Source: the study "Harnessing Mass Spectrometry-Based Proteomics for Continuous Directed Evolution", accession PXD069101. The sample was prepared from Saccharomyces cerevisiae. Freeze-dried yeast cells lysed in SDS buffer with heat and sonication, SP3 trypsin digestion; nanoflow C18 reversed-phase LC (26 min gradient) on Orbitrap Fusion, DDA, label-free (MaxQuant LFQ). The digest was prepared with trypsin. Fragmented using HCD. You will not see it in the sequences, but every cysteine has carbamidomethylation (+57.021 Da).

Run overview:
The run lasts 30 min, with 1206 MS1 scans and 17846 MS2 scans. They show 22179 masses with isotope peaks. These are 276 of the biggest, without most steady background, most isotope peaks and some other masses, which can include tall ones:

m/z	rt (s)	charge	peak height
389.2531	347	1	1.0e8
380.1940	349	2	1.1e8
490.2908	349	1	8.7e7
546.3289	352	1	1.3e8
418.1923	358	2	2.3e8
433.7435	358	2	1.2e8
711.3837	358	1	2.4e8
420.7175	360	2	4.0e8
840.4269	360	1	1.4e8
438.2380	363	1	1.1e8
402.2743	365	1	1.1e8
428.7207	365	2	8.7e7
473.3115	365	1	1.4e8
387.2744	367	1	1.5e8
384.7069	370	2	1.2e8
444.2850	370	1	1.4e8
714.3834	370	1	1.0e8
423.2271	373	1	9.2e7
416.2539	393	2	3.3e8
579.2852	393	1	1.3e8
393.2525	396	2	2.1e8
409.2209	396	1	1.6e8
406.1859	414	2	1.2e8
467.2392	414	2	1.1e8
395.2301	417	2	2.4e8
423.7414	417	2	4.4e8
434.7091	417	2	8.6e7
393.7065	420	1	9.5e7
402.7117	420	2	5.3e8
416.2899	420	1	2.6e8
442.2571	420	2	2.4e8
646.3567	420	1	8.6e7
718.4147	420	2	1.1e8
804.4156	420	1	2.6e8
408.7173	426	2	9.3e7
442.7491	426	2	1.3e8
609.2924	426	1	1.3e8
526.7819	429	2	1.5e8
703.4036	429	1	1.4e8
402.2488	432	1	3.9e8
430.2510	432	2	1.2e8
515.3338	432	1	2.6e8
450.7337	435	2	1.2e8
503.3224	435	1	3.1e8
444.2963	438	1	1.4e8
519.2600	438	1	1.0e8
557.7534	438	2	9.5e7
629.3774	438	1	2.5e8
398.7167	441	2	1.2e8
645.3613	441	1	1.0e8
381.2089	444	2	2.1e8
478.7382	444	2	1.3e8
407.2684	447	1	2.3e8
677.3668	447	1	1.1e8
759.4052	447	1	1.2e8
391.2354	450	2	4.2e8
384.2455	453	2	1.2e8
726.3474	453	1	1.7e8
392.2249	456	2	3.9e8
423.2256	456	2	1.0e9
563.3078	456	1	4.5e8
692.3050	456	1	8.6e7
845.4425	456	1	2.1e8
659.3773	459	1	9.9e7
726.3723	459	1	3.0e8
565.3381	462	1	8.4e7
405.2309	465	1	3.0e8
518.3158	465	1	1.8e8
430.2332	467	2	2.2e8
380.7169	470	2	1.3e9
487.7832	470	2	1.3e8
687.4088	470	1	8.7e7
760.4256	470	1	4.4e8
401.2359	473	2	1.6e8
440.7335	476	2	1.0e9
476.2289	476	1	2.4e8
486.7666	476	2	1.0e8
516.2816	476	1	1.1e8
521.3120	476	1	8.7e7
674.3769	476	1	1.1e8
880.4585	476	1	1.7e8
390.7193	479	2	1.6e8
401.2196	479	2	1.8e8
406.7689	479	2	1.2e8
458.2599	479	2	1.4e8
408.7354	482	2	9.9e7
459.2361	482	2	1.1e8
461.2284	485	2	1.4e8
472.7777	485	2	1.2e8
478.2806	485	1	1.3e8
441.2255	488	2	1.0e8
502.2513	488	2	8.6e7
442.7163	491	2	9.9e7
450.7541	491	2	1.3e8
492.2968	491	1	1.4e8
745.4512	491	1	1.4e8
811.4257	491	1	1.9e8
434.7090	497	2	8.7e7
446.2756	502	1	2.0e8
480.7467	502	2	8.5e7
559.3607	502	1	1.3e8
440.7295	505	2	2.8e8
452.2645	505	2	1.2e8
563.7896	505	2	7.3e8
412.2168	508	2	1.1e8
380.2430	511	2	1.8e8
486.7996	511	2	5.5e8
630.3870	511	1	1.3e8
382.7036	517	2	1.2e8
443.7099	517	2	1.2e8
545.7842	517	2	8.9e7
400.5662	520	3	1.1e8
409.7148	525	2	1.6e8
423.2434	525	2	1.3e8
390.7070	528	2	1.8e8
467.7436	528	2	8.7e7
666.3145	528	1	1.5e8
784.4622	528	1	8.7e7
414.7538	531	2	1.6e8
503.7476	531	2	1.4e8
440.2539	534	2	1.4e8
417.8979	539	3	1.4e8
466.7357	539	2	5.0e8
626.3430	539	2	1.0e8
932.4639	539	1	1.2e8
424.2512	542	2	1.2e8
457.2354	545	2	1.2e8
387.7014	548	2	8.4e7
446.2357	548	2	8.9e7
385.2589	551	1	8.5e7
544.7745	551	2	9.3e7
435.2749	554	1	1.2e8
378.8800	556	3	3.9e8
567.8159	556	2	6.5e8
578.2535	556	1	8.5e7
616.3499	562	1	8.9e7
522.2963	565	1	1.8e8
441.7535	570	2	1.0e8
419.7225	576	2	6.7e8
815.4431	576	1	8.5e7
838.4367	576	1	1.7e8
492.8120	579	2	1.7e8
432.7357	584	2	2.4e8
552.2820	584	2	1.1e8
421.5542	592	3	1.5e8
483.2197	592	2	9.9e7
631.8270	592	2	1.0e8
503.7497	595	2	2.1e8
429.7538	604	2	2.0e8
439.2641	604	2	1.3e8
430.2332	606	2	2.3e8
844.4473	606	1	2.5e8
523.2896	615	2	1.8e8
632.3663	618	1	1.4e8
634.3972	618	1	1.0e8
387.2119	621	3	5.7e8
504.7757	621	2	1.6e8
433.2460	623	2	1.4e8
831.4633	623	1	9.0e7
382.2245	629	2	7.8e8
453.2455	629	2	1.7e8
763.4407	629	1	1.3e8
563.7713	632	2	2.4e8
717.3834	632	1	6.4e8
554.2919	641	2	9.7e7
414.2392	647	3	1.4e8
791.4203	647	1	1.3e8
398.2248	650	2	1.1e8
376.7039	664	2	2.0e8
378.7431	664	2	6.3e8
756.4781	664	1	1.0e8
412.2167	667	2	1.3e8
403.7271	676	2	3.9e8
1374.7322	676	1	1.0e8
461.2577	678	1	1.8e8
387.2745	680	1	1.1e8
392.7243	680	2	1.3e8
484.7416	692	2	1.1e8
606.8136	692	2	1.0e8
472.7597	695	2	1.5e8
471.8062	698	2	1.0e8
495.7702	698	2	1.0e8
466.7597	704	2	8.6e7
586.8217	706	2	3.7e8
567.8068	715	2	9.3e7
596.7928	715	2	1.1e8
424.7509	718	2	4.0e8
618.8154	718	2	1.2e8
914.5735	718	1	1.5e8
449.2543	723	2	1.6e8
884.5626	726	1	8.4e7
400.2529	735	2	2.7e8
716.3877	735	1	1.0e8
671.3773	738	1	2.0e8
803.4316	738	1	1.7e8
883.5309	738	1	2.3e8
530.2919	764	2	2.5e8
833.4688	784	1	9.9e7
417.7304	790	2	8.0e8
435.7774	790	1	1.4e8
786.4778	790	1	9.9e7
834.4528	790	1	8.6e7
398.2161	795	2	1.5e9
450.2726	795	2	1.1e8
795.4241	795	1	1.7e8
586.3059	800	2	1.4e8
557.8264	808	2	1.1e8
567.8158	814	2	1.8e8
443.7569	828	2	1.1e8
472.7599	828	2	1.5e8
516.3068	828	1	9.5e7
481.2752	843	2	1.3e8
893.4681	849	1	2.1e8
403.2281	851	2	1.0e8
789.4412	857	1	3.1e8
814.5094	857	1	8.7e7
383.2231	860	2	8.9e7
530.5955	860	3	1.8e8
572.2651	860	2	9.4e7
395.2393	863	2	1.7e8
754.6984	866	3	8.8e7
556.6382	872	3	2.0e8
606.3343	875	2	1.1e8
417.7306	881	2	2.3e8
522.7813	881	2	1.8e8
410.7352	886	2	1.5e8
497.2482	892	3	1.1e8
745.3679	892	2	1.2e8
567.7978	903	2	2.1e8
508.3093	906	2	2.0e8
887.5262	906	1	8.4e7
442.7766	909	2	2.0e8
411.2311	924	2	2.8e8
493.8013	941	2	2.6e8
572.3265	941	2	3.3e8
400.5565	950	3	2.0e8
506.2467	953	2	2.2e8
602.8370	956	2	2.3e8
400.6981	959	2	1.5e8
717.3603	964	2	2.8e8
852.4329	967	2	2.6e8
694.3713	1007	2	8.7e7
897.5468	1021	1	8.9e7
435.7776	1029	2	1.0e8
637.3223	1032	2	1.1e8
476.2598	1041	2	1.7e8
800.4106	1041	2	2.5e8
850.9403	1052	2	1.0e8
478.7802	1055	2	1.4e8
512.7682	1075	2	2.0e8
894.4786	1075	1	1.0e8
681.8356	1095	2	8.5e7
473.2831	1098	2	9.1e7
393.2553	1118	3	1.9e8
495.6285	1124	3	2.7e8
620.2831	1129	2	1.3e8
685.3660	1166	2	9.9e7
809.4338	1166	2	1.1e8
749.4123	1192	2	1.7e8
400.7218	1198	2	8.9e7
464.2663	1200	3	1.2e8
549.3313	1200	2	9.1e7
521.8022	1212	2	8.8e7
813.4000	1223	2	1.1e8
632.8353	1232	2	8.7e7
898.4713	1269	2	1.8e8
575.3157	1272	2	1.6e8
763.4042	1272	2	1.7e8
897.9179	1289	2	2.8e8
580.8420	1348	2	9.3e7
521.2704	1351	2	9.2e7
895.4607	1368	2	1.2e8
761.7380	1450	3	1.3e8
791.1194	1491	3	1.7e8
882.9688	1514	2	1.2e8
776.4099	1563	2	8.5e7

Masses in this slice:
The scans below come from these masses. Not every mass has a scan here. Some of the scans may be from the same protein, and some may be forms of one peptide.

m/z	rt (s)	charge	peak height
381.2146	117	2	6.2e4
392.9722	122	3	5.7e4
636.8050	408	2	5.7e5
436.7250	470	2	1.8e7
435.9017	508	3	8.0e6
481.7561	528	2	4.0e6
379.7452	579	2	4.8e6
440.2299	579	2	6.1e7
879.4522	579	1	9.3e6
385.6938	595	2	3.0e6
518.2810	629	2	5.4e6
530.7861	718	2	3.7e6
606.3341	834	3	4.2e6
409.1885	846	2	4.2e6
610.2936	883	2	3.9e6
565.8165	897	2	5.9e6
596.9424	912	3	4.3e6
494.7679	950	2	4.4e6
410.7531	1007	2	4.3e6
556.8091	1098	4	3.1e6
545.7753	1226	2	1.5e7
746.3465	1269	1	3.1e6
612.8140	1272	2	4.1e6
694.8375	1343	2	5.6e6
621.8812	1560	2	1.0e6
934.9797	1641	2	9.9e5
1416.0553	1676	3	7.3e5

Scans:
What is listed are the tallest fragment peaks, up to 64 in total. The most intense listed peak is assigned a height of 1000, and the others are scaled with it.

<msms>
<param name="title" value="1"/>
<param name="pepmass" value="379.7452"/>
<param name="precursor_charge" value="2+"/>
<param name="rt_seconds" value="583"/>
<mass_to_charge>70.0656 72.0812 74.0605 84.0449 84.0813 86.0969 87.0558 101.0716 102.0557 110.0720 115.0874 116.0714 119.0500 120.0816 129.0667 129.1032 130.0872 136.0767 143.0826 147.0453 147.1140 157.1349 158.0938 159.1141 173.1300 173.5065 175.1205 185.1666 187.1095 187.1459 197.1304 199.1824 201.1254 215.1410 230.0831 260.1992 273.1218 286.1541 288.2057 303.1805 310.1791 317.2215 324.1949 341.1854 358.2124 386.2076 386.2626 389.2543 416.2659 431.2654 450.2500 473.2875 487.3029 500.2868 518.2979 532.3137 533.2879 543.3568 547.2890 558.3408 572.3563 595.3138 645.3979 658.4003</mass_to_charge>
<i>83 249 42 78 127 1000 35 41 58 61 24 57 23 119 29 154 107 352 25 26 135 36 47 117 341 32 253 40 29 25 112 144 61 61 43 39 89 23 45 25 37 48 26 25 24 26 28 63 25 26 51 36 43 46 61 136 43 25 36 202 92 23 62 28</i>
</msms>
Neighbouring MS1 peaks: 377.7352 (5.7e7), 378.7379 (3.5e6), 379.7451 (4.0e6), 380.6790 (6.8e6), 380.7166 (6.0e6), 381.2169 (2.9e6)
Sequence: IITNGLK
Confidence: 98%
Lower-ranked matches: none
Protein: Alpha-ketoglutarate-dependent sulfonate dioxygenase (JLP1, Q12358)
Interpreted peaks:
m/z 147.11: y1
m/z 260.20: y2
m/z 317.22: y3
m/z 431.27: y4
m/z 532.31: y5
m/z 645.40: y6
m/z 129.10: y1-H2O
m/z 130.09: y1-NH3
m/z 199.18: a2
m/z 273.12: internal TNG
m/z 386.21: internal ITNG
m/z 74.06: immonium T
m/z 84.08: immonium K-NH3
m/z 86.10: immonium L/I
m/z 87.06: immonium N

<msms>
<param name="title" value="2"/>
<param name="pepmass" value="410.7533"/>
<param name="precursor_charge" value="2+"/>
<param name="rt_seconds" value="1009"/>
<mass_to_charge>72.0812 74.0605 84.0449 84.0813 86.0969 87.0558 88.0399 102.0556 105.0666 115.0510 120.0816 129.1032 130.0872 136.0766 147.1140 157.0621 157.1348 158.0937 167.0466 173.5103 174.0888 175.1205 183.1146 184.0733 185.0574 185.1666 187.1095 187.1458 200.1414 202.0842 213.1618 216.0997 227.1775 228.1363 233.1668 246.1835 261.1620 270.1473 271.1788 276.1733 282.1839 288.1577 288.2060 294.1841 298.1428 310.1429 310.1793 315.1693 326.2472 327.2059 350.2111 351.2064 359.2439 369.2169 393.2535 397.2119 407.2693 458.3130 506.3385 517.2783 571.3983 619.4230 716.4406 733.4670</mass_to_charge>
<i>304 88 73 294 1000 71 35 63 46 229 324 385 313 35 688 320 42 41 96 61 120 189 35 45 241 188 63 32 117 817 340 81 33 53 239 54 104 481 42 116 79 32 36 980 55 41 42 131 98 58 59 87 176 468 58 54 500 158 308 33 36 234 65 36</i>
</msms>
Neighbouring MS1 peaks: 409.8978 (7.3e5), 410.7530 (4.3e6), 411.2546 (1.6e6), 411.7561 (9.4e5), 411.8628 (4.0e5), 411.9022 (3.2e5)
Sequence: SNLVIFK
Confidence: 99%
Lower-ranked matches: none
Protein: Damage-control phosphatase YMR027W (YMR027W, Q04371)
Interpreted peaks:
m/z 147.11: y1
m/z 294.18: y2
m/z 407.27: y3
m/z 506.34: y4
m/z 619.42: y5
m/z 733.47: y6
m/z 202.08: b2
m/z 315.17: b3
m/z 129.10: y1-H2O
m/z 130.09: y1-NH3
m/z 276.17: y2-H2O
m/z 716.44: y6-NH3
m/z 184.07: b2-H2O
m/z 185.06: b2-NH3
m/z 298.14: b3-NH3
m/z 397.21: b4-NH3
m/z 174.09: a2
m/z 185.17: internal LV-CO
m/z 200.14: internal NL-CO
m/z 213.16: internal LV
m/z 228.14: internal NL
m/z 233.17: internal IF-CO
m/z 261.16: internal IF
m/z 326.25: internal LVI
m/z 327.21: internal NLV
m/z 72.08: immonium V
m/z 84.08: immonium K-NH3
m/z 86.10: immonium L/I
m/z 87.06: immonium N
m/z 120.08: immonium F

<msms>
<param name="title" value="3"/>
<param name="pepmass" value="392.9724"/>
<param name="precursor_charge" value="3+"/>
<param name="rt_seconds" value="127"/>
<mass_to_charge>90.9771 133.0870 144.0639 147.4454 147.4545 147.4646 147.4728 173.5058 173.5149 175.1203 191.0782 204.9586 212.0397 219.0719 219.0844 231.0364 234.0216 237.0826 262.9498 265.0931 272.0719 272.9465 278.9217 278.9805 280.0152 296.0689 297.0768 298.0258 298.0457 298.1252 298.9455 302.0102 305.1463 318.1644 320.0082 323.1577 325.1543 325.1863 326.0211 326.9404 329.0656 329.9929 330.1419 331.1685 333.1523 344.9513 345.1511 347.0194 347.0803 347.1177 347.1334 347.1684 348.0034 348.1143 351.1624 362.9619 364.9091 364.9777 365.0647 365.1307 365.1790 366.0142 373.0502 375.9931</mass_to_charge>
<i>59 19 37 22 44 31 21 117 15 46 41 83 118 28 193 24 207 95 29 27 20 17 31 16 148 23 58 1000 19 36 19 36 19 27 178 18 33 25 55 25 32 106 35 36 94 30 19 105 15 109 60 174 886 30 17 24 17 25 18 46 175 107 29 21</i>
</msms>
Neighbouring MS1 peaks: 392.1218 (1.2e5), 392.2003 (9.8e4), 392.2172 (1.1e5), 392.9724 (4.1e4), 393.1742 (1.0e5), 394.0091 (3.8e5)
Sequence: none found

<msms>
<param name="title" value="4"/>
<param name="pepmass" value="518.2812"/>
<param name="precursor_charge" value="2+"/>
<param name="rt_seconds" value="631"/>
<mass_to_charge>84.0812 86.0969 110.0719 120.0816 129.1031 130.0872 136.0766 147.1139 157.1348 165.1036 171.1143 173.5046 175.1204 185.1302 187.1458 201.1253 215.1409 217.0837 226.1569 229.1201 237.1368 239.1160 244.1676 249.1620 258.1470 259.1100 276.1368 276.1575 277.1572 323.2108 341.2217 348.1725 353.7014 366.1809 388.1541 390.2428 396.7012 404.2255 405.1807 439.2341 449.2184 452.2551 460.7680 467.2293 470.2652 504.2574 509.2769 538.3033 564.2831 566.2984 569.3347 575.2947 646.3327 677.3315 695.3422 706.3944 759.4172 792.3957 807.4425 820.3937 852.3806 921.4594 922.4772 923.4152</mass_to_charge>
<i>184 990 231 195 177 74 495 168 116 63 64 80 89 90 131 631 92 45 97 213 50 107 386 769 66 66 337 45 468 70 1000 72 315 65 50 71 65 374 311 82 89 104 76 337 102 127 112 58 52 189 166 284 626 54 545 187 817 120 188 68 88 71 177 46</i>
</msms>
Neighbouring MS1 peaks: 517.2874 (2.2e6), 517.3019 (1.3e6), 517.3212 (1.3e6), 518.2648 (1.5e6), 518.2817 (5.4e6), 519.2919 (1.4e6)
Sequence: DLTHVEPPK
Confidence: 99%
Lower-ranked matches: none
Protein: Ketol-acid reductoisomerase, mitochondrial (ILV5, P06168)
Interpreted peaks:
m/z 147.11: y1
m/z 244.17: y2
m/z 341.22: y3
m/z 470.27: y4
m/z 569.33: y5
m/z 706.39: y6
m/z 353.70: y6 2+
m/z 807.44: y7
m/z 404.23: y7 2+
m/z 460.77: y8 2+
m/z 229.12: b2
m/z 467.23: b4
m/z 566.30: b5
m/z 695.34: b6
m/z 348.17: b6 2+
m/z 792.40: b7
m/z 396.70: b7 2+
m/z 129.10: y1-H2O
m/z 130.09: y1-NH3
m/z 226.16: y2-H2O
m/z 323.21: y3-H2O
m/z 452.26: y4-H2O
m/z 449.22: b4-H2O
m/z 677.33: b6-H2O
m/z 201.13: a2
m/z 439.23: a4
m/z 538.30: a5
m/z 509.28: parent-H2O 2+
m/z 187.15: internal LT-CO
m/z 215.14: internal LT
m/z 237.14: internal HV
m/z 239.12: internal TH
m/z 366.18: internal HVE
m/z 84.08: immonium K-NH3
m/z 86.10: immonium L/I
m/z 110.07: immonium H
Probably mixed in: IYLAANSGAR [z=2] - y1 175.12, b2 277.16, b3 390.24, y5 504.26, y6 575.29, y7 646.33, y8 759.42, y9 922.48

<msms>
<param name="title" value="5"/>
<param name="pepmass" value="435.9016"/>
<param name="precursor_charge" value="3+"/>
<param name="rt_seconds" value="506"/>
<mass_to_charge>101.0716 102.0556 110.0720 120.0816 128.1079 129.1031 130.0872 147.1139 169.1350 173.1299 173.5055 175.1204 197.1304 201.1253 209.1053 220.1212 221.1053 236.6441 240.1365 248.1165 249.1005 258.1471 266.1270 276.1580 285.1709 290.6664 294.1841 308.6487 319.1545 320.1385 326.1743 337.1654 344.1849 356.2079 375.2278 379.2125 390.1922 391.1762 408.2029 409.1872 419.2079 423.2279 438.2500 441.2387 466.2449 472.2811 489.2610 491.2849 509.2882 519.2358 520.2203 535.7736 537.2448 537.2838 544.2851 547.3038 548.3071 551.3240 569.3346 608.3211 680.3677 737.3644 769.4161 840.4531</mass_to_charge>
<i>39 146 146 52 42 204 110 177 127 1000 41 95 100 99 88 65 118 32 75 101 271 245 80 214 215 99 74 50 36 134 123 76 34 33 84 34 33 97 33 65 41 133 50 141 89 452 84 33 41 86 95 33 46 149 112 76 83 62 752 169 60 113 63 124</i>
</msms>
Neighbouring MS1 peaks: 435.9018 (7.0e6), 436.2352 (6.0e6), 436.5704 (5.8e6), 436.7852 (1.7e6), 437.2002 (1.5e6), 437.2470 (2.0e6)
Sequence: SLQHAAEPPVEK
Confidence: 99%
Lower-ranked matches: none
Protein: High mobility group protein 1 (HMO1, Q03973)
Interpreted peaks:
m/z 147.11: y1
m/z 276.16: y2
m/z 375.23: y3
m/z 472.28: y4
m/z 236.64: y4 2+
m/z 569.33: y5
m/z 285.17: y5 2+
m/z 769.42: y7
m/z 840.45: y8
m/z 489.26: y9 2+
m/z 201.13: b2
m/z 466.24: b4
m/z 537.28: b5
m/z 608.32: b6
m/z 737.36: b7
m/z 129.10: y1-H2O
m/z 130.09: y1-NH3
m/z 258.15: y2-H2O
m/z 551.32: y5-H2O
m/z 680.37: y6-H2O
m/z 544.29: y10-H2O 2+
m/z 173.13: a2
m/z 438.25: a4
m/z 509.29: a5
m/z 169.14: internal PV-CO
m/z 197.13: internal PV
m/z 209.11: internal HA
m/z 266.13: internal QH
m/z 294.18: internal PPV
m/z 326.17: internal PVE
m/z 337.17: internal QHA
m/z 379.21: internal LQH
m/z 408.20: internal QHAA
m/z 409.19: internal HAAE
m/z 423.23: internal EPPV
m/z 101.07: immonium Q
m/z 102.06: immonium E
m/z 110.07: immonium H

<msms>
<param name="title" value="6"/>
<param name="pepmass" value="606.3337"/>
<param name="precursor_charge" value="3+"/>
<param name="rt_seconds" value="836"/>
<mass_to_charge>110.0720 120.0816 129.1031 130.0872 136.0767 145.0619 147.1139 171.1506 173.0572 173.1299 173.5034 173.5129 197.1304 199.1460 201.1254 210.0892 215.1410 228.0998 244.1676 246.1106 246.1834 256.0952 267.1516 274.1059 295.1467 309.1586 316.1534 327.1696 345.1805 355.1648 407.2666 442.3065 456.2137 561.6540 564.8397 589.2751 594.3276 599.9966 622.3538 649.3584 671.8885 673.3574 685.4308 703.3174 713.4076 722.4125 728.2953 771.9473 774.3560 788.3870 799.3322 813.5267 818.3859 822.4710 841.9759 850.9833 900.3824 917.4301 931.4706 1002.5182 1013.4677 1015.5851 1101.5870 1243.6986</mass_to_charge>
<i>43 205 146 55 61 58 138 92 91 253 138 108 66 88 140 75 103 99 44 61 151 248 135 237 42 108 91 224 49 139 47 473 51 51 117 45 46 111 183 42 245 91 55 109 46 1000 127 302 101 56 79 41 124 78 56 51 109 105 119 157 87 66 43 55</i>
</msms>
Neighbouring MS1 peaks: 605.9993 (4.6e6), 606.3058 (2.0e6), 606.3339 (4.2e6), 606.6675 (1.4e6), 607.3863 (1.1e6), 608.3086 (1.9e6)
Sequence: no confident match

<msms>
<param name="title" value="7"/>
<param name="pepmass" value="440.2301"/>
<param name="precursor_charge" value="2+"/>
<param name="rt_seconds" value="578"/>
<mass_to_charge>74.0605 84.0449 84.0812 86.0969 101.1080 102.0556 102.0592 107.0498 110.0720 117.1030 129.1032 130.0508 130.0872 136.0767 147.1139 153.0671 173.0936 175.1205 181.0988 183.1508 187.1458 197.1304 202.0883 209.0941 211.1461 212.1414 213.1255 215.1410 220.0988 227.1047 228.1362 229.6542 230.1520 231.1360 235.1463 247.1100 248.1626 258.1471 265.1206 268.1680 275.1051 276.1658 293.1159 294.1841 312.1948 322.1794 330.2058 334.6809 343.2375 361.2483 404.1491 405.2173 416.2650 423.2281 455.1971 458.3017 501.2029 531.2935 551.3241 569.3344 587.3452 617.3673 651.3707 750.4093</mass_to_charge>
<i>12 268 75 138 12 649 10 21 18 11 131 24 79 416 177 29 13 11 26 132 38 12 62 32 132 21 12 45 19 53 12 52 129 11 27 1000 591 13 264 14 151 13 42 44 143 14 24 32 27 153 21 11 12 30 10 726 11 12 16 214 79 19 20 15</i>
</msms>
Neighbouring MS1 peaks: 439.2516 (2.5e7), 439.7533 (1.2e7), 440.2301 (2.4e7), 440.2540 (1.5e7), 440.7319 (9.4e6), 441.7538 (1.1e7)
Sequence: EYEPLTK
Confidence: 99%
Lower-ranked matches: none
Protein: ATP-dependent molecular chaperone HSC82 (HSC82, P15108) (or a close relative)
Interpreted peaks:
m/z 147.11: y1
m/z 248.16: y2
m/z 361.25: y3
m/z 458.30: y4
m/z 229.65: y4 2+
m/z 587.35: y5
m/z 750.41: y6
m/z 293.12: b2
m/z 129.10: y1-H2O
m/z 130.09: y1-NH3
m/z 230.15: y2-H2O
m/z 231.14: y2-NH3
m/z 343.24: y3-H2O
m/z 569.33: y5-H2O
m/z 275.11: b2-H2O
m/z 404.15: b3-H2O
m/z 501.20: b4-H2O
m/z 102.06: a1
m/z 265.12: a2
m/z 183.15: internal PL-CO
m/z 187.15: internal LT-CO
m/z 197.13: internal LT-H2O
m/z 209.09: internal EP-H2O
m/z 211.15: internal PL
m/z 215.14: internal LT
m/z 227.10: internal EP
m/z 294.18: internal PLT-H2O
m/z 312.19: internal PLT
m/z 74.06: immonium T
m/z 84.04: immonium E-H2O
m/z 84.08: immonium K-NH3
m/z 86.10: immonium L/I
m/z 101.11: immonium K
m/z 136.08: immonium Y

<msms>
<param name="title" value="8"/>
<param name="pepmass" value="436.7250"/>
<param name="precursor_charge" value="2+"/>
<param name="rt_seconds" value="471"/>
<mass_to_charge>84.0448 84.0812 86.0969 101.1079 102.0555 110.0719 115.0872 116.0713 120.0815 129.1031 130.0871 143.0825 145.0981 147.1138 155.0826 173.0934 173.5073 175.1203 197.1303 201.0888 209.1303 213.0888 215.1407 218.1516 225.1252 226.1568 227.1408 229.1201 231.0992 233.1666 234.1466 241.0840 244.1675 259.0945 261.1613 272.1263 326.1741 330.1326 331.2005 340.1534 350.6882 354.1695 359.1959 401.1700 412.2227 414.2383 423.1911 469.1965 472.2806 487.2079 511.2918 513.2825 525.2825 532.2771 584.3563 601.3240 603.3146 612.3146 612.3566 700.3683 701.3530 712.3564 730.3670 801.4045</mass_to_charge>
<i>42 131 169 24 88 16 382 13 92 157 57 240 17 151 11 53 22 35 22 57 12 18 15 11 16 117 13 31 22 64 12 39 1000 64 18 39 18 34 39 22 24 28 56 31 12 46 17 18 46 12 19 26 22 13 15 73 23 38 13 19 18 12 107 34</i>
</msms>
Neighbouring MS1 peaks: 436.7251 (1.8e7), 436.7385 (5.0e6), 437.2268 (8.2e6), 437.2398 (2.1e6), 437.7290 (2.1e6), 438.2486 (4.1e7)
Sequence: unassigned

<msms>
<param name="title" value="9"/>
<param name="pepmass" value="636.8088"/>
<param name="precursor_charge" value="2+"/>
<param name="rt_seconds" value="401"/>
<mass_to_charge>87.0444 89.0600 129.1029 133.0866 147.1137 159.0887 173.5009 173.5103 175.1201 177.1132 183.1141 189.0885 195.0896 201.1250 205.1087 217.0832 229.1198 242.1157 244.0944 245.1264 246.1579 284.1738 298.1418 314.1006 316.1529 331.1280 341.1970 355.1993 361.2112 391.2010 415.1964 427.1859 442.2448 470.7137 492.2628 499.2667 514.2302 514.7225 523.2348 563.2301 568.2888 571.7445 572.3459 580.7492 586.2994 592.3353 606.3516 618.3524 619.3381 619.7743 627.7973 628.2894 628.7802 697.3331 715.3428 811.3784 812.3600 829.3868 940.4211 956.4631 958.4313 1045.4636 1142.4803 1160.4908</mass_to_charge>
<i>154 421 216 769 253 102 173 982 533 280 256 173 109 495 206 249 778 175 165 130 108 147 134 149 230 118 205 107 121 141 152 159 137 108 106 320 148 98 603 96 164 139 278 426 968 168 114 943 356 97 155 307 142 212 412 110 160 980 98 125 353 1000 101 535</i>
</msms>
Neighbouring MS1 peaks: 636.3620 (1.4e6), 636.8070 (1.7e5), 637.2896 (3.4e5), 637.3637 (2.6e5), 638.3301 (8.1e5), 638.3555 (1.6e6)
Sequence: none found

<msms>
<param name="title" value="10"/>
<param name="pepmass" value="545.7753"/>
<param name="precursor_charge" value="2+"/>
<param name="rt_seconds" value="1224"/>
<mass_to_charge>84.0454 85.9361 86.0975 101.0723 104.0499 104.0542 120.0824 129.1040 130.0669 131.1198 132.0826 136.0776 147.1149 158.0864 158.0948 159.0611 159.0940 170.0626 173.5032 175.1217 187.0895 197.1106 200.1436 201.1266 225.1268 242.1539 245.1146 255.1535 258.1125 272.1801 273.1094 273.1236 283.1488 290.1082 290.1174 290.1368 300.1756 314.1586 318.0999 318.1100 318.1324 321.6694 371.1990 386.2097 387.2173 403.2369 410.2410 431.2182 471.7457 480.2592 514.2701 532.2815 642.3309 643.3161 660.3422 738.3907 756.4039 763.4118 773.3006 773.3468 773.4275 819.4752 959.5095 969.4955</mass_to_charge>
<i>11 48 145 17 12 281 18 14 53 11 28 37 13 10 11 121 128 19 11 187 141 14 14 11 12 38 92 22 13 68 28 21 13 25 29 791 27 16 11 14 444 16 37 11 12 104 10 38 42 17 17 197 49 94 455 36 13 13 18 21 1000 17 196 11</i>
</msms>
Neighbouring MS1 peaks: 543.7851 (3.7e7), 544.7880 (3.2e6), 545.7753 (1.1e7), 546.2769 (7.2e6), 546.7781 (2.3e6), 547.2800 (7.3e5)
Sequence: MWLQEIDR
Confidence: 99%
Lower-ranked matches: none
Protein: GTP-binding protein YPT1 (YPT1, P01123)
Interpreted peaks:
m/z 175.12: y1
m/z 403.24: y3
m/z 532.28: y4
m/z 660.34: y5
m/z 773.43: y6
m/z 387.22: y6 2+
m/z 959.51: y7
m/z 480.26: y7 2+
m/z 318.13: b2
m/z 431.22: b3
m/z 158.09: y1-NH3
m/z 273.12: y2-NH3
m/z 386.21: y3-NH3
m/z 514.27: y4-H2O
m/z 642.33: y5-H2O
m/z 643.32: y5-NH3
m/z 321.67: y5-H2O 2+
m/z 756.40: y6-NH3
m/z 471.75: y7-NH3 2+
m/z 290.14: a2
m/z 242.15: internal LQ
m/z 258.11: internal QE
m/z 272.18: internal WL-CO
m/z 300.18: internal WL
m/z 371.20: internal LQE
m/z 84.05: immonium E-H2O
m/z 86.10: immonium L/I
m/z 101.07: immonium Q
m/z 104.05: immonium M
m/z 159.09: immonium W

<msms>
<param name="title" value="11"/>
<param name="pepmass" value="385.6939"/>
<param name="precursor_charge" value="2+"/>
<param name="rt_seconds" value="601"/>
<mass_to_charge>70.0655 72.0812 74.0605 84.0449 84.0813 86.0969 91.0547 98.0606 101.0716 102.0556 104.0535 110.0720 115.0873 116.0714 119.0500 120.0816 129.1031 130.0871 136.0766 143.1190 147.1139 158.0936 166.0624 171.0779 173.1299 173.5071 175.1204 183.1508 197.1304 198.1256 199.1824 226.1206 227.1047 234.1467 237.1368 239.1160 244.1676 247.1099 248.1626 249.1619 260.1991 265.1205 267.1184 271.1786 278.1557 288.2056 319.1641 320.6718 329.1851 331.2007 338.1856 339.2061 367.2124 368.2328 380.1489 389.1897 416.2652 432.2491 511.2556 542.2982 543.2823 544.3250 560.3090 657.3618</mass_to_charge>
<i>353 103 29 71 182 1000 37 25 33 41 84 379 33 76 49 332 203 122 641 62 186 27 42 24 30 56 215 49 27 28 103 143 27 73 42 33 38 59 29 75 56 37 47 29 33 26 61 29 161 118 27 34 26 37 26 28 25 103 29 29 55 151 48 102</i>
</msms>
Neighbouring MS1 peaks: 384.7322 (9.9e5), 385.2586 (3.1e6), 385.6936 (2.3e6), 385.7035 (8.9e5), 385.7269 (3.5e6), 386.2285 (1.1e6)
Sequence: no peptide assigned

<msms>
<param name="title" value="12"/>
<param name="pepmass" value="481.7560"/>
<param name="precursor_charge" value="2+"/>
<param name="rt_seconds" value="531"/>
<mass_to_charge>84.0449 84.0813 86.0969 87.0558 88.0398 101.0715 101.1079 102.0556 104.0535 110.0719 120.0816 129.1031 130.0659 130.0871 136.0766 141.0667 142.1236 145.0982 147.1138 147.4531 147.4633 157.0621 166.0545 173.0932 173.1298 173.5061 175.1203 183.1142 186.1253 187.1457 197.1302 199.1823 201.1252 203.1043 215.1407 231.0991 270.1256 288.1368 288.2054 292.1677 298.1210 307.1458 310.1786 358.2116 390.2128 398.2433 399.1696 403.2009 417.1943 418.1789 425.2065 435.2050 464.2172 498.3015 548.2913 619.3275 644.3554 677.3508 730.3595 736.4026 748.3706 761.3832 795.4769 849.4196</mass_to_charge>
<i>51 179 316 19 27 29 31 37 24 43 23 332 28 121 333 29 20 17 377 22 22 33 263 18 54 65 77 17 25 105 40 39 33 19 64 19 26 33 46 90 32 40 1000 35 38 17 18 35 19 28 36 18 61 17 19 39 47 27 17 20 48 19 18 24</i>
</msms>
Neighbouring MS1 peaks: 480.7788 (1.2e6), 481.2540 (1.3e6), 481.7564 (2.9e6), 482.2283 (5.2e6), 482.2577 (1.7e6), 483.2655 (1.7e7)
Sequence: LTEAIQCK
Confidence: 99%
Lower-ranked matches: none
Protein: Gamma-glutamyl phosphate reductase (PRO2, P54885)
Interpreted peaks:
m/z 147.11: y1
m/z 307.15: y2
m/z 435.21: y3
m/z 548.29: y4
m/z 619.33: y5
m/z 748.37: y6
m/z 849.42: y7
m/z 215.14: b2
m/z 129.10: y1-H2O
m/z 130.09: y1-NH3
m/z 417.19: y3-H2O
m/z 418.18: y3-NH3
m/z 730.36: y6-H2O
m/z 197.13: b2-H2O
m/z 187.15: a2
m/z 84.04: immonium E-H2O
m/z 84.08: immonium K-NH3
m/z 86.10: immonium L/I
m/z 101.07: immonium Q
m/z 101.11: immonium K
m/z 102.06: immonium E

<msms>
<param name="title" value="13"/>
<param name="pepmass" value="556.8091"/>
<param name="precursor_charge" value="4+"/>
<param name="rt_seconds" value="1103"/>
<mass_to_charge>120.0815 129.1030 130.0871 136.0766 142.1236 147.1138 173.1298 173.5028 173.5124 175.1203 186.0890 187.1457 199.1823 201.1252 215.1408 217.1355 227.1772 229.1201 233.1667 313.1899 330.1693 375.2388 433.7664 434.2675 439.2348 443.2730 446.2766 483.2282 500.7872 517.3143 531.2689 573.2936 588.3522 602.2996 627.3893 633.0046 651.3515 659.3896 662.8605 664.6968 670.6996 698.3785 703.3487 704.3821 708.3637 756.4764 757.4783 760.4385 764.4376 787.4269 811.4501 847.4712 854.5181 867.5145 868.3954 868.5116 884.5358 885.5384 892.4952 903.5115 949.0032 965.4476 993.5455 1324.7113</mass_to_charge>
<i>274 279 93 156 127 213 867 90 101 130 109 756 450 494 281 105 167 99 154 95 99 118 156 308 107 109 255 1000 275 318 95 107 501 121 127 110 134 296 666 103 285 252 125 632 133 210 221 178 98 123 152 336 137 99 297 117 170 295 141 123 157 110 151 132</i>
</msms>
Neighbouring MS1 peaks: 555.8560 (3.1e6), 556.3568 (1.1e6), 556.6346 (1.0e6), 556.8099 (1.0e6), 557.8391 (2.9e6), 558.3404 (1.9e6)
Sequence: ITLDTDKLPPHTQIFQAGTK
Confidence: 99%
Lower-ranked matches: none
Protein: Bifunctional purine biosynthetic protein ADE5,7 (ADE57, P07244)
Interpreted peaks:
m/z 147.11: y1
m/z 651.35: y6
m/z 764.44: y7
m/z 892.50: y8
m/z 993.55: y9
m/z 1324.71: y12
m/z 662.86: y12 2+
m/z 949.00: y17 2+
m/z 633.00: y17 3+
m/z 670.70: y18 3+
m/z 704.38: y19 3+
m/z 215.14: b2
m/z 787.43: b7
m/z 129.10: y1-H2O
m/z 130.09: y1-NH3
m/z 187.15: a2
m/z 330.17: internal TLD
m/z 120.08: immonium F

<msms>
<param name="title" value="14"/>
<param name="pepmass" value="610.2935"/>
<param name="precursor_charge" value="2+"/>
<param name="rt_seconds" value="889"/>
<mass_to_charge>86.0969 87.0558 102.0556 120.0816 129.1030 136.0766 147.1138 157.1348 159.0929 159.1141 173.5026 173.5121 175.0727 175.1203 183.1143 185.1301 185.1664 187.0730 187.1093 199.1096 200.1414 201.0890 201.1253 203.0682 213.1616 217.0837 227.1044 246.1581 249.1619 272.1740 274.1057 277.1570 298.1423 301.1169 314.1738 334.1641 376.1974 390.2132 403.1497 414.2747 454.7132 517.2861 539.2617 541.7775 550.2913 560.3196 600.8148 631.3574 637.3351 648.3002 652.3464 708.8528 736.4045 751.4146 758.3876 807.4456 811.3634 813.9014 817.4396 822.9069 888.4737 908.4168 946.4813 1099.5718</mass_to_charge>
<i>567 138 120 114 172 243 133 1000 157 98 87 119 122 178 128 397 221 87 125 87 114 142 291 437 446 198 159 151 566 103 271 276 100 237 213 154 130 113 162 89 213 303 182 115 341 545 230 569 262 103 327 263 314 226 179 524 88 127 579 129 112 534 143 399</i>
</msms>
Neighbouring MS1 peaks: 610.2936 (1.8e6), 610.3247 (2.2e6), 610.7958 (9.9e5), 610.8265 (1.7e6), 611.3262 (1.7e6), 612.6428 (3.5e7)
Sequence: SDAEWAGINTR
Confidence: 99%
Lower-ranked matches: none
Protein: NAD-dependent malic enzyme, mitochondrial (MAE1, P36013)
Interpreted peaks:
m/z 175.12: y1
m/z 390.21: y3
m/z 560.32: y5
m/z 631.36: y6
m/z 817.44: y7
m/z 946.48: y8
m/z 203.07: b2
m/z 274.11: b3
m/z 403.15: b4
m/z 175.07: a2
m/z 86.10: immonium L/I
m/z 87.06: immonium N
m/z 102.06: immonium E
m/z 159.09: immonium W

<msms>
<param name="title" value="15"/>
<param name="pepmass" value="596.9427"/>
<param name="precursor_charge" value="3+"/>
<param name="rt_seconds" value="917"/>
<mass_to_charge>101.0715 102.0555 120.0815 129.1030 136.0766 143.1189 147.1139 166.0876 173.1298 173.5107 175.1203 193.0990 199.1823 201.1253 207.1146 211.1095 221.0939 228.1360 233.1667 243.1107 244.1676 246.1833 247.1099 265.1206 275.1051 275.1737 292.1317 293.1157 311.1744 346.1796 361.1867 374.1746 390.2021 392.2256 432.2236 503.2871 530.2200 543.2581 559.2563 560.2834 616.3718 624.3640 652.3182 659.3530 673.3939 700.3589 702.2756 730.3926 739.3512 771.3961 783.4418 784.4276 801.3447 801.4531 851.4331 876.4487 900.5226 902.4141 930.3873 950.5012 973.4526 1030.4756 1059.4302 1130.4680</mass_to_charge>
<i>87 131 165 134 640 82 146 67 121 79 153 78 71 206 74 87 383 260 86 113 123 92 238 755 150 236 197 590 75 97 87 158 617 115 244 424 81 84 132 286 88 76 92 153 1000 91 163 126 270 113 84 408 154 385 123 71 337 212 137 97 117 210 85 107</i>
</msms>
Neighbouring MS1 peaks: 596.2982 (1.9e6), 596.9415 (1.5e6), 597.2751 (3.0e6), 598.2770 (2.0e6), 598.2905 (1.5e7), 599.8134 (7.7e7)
Sequence: EGREDDVEEAVQAADR
Confidence: 99%
Lower-ranked matches: none
Protein: Potassium-activated aldehyde dehydrogenase, mitochondrial (ALD4, P46367)
Interpreted peaks:
m/z 175.12: y1
m/z 361.19: y3
m/z 432.22: y4
m/z 560.28: y5
m/z 659.35: y6
m/z 730.39: y7
m/z 702.28: b6
m/z 801.34: b7
m/z 930.39: b8
m/z 1059.43: b9
m/z 530.22: b9 2+
m/z 1130.47: b10
m/z 543.26: y5-NH3
m/z 102.06: a1
m/z 101.07: immonium Q

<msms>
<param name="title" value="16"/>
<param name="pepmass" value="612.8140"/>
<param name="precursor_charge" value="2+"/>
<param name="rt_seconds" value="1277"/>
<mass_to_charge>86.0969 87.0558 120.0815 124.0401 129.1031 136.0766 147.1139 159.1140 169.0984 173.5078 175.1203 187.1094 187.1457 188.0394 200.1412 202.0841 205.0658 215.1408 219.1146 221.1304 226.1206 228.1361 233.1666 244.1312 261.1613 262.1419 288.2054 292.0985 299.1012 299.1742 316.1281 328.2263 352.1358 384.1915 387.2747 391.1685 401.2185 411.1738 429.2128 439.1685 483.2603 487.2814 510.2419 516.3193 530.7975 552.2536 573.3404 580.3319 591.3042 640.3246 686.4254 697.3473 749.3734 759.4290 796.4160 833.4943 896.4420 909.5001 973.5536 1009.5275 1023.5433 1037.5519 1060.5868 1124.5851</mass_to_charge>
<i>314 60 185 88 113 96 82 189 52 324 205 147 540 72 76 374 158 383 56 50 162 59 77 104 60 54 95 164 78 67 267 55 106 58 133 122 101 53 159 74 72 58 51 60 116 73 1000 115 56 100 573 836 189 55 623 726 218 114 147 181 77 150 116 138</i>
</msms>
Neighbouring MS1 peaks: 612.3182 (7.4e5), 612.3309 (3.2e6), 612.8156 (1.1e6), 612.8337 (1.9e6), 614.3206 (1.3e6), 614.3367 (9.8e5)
Sequence: SNNLVGGFFNR
Confidence: 99%
Lower-ranked matches: none
Protein: Elongation factor 1-gamma 2 (TEF4, P36008) (or a close relative)
Interpreted peaks:
m/z 175.12: y1
m/z 640.32: y5
m/z 697.35: y6
m/z 796.42: y7
m/z 909.50: y8
m/z 1023.54: y9
m/z 202.08: b2
m/z 316.13: b3
m/z 429.21: b4
m/z 299.10: b3-NH3
m/z 401.22: a4
m/z 86.10: immonium L/I
m/z 87.06: immonium N
m/z 120.08: immonium F

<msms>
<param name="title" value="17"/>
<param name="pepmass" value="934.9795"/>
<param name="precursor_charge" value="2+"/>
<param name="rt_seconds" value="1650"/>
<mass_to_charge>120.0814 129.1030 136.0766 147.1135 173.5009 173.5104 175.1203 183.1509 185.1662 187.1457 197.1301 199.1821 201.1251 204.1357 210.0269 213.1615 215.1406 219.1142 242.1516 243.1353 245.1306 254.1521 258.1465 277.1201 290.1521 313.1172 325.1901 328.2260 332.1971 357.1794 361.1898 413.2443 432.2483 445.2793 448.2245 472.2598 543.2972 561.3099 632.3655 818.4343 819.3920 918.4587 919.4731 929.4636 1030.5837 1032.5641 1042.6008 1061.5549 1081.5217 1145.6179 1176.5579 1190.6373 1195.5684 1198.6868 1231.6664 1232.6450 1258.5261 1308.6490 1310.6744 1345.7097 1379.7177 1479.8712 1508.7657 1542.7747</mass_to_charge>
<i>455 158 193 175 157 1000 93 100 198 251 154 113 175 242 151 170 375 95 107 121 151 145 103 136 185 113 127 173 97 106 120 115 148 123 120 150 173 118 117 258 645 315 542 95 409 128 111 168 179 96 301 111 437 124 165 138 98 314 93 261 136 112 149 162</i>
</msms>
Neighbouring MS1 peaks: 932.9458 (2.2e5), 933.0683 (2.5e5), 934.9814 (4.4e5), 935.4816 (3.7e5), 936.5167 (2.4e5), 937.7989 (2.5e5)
Sequence: AAFASLLNYVGSDDLQGK
Confidence: 99%
Lower-ranked matches: none
Protein: Hydroxymethylglutaryl-CoA synthase (ERG13, P54839)
Interpreted peaks:
m/z 147.11: y1
m/z 204.14: y2
m/z 332.20: y3
m/z 445.28: y4
m/z 819.39: y8
m/z 918.46: y9
m/z 1081.52: y10
m/z 1195.57: y11
m/z 1308.65: y12
m/z 1508.77: y14
m/z 290.15: b3
m/z 361.19: b4
m/z 448.22: b5
m/z 561.31: b6
m/z 129.10: y1-H2O
m/z 543.30: b6-H2O
m/z 1032.56: b10-H2O
m/z 357.18: internal DLQ
m/z 120.08: immonium F
m/z 136.08: immonium Y

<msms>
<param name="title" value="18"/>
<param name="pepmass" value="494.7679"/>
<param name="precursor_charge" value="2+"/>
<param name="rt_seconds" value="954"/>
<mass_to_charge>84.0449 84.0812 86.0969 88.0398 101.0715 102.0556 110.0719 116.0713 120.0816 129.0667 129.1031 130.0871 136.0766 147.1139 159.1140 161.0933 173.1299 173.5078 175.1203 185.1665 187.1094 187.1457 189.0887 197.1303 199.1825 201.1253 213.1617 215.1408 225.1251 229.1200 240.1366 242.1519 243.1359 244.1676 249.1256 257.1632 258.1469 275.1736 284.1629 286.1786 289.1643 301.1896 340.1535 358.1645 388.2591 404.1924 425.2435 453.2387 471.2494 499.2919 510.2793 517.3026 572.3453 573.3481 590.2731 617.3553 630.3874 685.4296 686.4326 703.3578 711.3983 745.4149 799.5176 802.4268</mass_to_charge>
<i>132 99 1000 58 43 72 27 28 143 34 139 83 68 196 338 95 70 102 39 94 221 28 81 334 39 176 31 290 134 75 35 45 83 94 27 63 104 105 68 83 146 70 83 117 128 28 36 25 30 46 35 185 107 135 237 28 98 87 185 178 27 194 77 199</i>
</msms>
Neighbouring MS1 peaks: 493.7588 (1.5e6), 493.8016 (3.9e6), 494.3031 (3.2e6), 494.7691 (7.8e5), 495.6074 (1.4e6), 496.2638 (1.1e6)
Sequence: SVVIWDNR
Confidence: 99%
Lower-ranked matches: none
Protein: Alpha-ketoglutarate-dependent sulfonate dioxygenase (JLP1, Q12358)
Interpreted peaks:
m/z 175.12: y1
m/z 289.16: y2
m/z 404.19: y3
m/z 590.27: y4
m/z 703.36: y5
m/z 802.43: y6
m/z 187.11: b2
m/z 286.18: b3
m/z 159.11: a2
m/z 86.10: immonium L/I
m/z 88.04: immonium D

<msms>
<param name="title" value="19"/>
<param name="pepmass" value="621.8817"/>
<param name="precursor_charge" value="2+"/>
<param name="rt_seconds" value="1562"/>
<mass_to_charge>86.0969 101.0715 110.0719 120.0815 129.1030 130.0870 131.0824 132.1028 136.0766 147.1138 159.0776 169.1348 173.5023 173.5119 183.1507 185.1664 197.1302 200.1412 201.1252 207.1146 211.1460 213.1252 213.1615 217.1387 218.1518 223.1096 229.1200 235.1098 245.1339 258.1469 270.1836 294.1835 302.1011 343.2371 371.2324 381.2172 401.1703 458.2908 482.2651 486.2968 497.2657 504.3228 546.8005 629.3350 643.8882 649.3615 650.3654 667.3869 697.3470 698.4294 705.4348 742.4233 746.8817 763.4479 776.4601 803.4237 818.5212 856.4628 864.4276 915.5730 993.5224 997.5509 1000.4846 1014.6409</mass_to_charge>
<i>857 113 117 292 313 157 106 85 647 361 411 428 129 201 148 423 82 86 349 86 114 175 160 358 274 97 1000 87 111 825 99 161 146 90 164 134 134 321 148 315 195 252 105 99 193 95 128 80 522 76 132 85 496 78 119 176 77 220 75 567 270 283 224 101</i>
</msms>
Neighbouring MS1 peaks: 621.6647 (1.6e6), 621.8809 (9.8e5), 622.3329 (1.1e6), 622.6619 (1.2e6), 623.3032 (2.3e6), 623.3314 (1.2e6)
Sequence: VEVPLFVQLAK
Confidence: 99%
Lower-ranked matches: none
Protein: Serine/threonine-protein phosphatase 2A 56 kDa regulatory subunit delta isoform (RTS1, P38903)
Interpreted peaks:
m/z 147.11: y1
m/z 218.15: y2
m/z 705.43: y6
m/z 818.52: y7
m/z 915.57: y8
m/z 458.29: y8 2+
m/z 1014.64: y9
m/z 229.12: b2
m/z 129.10: y1-H2O
m/z 130.09: y1-NH3
m/z 200.14: y2-H2O
m/z 667.39: b6-H2O
m/z 201.13: a2
m/z 698.43: internal PLFVQL
m/z 86.10: immonium L/I
m/z 101.07: immonium Q
m/z 120.08: immonium F

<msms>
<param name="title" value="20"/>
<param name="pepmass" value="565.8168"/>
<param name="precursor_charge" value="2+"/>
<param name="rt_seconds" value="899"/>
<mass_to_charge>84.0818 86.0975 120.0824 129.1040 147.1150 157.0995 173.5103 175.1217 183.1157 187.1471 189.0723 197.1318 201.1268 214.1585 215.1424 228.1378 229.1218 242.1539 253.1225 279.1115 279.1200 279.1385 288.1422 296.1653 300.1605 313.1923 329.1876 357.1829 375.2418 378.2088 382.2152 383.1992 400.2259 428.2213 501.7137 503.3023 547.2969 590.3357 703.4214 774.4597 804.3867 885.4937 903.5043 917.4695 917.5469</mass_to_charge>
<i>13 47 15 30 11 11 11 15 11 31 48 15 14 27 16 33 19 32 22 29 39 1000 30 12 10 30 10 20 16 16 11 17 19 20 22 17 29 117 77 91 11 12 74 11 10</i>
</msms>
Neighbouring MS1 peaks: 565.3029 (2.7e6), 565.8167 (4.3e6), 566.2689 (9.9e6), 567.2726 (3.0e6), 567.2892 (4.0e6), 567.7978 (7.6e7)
Sequence: AGVEAISQSLR
Confidence: 99%
Lower-ranked matches: none
Protein: Proteasome subunit alpha type-6 (PRE5, P40302)
Interpreted peaks:
m/z 175.12: y1
m/z 375.24: y3
m/z 503.30: y4
m/z 590.34: y5
m/z 703.42: y6
m/z 774.46: y7
m/z 903.50: y8
m/z 228.14: b3
m/z 357.18: b4
m/z 428.22: b5
m/z 885.49: y8-H2O
m/z 329.19: a4
m/z 400.23: a5
m/z 300.16: internal VEA
m/z 86.10: immonium L/I

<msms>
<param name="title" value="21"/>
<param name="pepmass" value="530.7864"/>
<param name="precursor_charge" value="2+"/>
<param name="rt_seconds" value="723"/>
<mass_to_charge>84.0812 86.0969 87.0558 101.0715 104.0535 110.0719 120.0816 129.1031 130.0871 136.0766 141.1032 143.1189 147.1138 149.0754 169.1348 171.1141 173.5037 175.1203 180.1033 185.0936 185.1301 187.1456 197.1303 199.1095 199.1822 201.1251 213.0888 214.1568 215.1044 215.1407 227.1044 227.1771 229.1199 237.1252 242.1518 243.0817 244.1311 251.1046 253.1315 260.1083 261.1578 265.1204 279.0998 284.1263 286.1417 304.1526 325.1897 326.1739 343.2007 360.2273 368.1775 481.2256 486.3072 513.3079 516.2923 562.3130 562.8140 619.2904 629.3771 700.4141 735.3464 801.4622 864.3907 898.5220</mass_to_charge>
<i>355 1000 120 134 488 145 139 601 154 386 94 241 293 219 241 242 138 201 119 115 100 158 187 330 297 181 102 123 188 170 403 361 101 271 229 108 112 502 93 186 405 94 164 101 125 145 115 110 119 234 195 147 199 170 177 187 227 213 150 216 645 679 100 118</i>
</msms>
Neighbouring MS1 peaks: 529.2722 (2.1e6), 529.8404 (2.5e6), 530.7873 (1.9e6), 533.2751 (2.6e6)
Sequence: MQTAINNLR
Confidence: 99%
Lower-ranked matches: none
Protein: Aminodeoxychorismate lyase (ABZ2, Q03266)
Interpreted peaks:
m/z 175.12: y1
m/z 516.29: y4
m/z 629.38: y5
m/z 700.41: y6
m/z 801.46: y7
m/z 260.11: b2
m/z 243.08: b2-NH3
m/z 86.10: immonium L/I
m/z 87.06: immonium N
m/z 101.07: immonium Q
m/z 104.05: immonium M

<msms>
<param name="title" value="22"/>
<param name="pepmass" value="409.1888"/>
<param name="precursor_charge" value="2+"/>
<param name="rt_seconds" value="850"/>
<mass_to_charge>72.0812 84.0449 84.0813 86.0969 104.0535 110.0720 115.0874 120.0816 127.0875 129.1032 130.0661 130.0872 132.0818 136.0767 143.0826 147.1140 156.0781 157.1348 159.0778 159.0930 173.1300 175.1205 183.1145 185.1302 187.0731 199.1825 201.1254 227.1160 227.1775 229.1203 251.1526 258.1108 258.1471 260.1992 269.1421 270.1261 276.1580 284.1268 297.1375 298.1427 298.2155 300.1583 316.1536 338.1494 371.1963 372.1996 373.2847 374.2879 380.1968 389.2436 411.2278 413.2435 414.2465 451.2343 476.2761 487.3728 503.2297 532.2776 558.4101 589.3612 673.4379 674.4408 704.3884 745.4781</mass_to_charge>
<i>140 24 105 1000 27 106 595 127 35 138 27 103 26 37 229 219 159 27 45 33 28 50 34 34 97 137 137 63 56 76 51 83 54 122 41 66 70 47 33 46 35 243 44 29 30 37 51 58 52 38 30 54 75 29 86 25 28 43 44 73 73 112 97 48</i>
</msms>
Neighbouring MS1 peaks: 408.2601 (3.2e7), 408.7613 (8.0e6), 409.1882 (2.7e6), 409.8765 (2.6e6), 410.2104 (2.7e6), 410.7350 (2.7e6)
Sequence: not identified

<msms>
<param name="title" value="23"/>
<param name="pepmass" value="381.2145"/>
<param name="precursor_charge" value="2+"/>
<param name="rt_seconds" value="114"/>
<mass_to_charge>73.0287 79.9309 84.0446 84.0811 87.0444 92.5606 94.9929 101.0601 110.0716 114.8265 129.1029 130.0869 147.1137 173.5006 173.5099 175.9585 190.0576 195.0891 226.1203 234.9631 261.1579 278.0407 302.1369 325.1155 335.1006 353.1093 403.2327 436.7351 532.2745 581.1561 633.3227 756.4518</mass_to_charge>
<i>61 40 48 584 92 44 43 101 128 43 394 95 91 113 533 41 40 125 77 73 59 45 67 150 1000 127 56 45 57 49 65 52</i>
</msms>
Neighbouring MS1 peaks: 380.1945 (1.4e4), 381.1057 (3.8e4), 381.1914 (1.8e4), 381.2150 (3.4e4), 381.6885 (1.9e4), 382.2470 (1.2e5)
Sequence: KTEAANK
Confidence: 90%
Lower-ranked matches: none
Protein: Protein ZEO1 (ZEO1, Q08245)
Interpreted peaks:
m/z 147.11: y1
m/z 261.16: y2
m/z 403.23: y4
m/z 532.27: y5
m/z 633.32: y6
m/z 129.10: y1-H2O
m/z 130.09: y1-NH3
m/z 84.04: immonium E-H2O
m/z 84.08: immonium K-NH3

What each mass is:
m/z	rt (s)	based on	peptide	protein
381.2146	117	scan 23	KTEAANK	ZEO1
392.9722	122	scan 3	no label	-
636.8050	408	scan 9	no label	-
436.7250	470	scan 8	no label	-
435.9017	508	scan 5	SLQHAAEPPVEK	HMO1
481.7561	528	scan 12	LTEAIQCK	PRO2
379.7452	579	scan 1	IITNGLK	JLP1
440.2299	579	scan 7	EYEPLTK	HSC82 (or a close relative)
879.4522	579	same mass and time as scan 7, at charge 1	EYEPLTK	HSC82 (or a close relative)
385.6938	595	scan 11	no label	-
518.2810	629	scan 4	DLTHVEPPK	ILV5
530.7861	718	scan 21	MQTAINNLR	ABZ2
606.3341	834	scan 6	no label	-
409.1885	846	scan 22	no label	-
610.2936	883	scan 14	SDAEWAGINTR	MAE1
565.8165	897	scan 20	AGVEAISQSLR	PRE5
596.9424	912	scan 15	EGREDDVEEAVQAADR	ALD4
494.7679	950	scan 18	SVVIWDNR	JLP1
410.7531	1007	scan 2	SNLVIFK	YMR027W
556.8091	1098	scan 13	ITLDTDKLPPHTQIFQAGTK	ADE57
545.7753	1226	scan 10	MWLQEIDR	YPT1
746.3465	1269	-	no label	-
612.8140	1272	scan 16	SNNLVGGFFNR	TEF4 (or a close relative)
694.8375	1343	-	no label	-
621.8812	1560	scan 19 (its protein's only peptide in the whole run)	VEVPLFVQLAK	RTS1 (rests on one peptide)
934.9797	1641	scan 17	AAFASLLNYVGSDDLQGK	ERG13
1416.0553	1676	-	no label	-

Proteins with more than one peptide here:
- Scans 1 and 18: 2 peptides of Alpha-ketoglutarate-dependent sulfonate dioxygenase (JLP1, Q12358). These scans cover residues 21-27 and 356-363 of its 412 residues.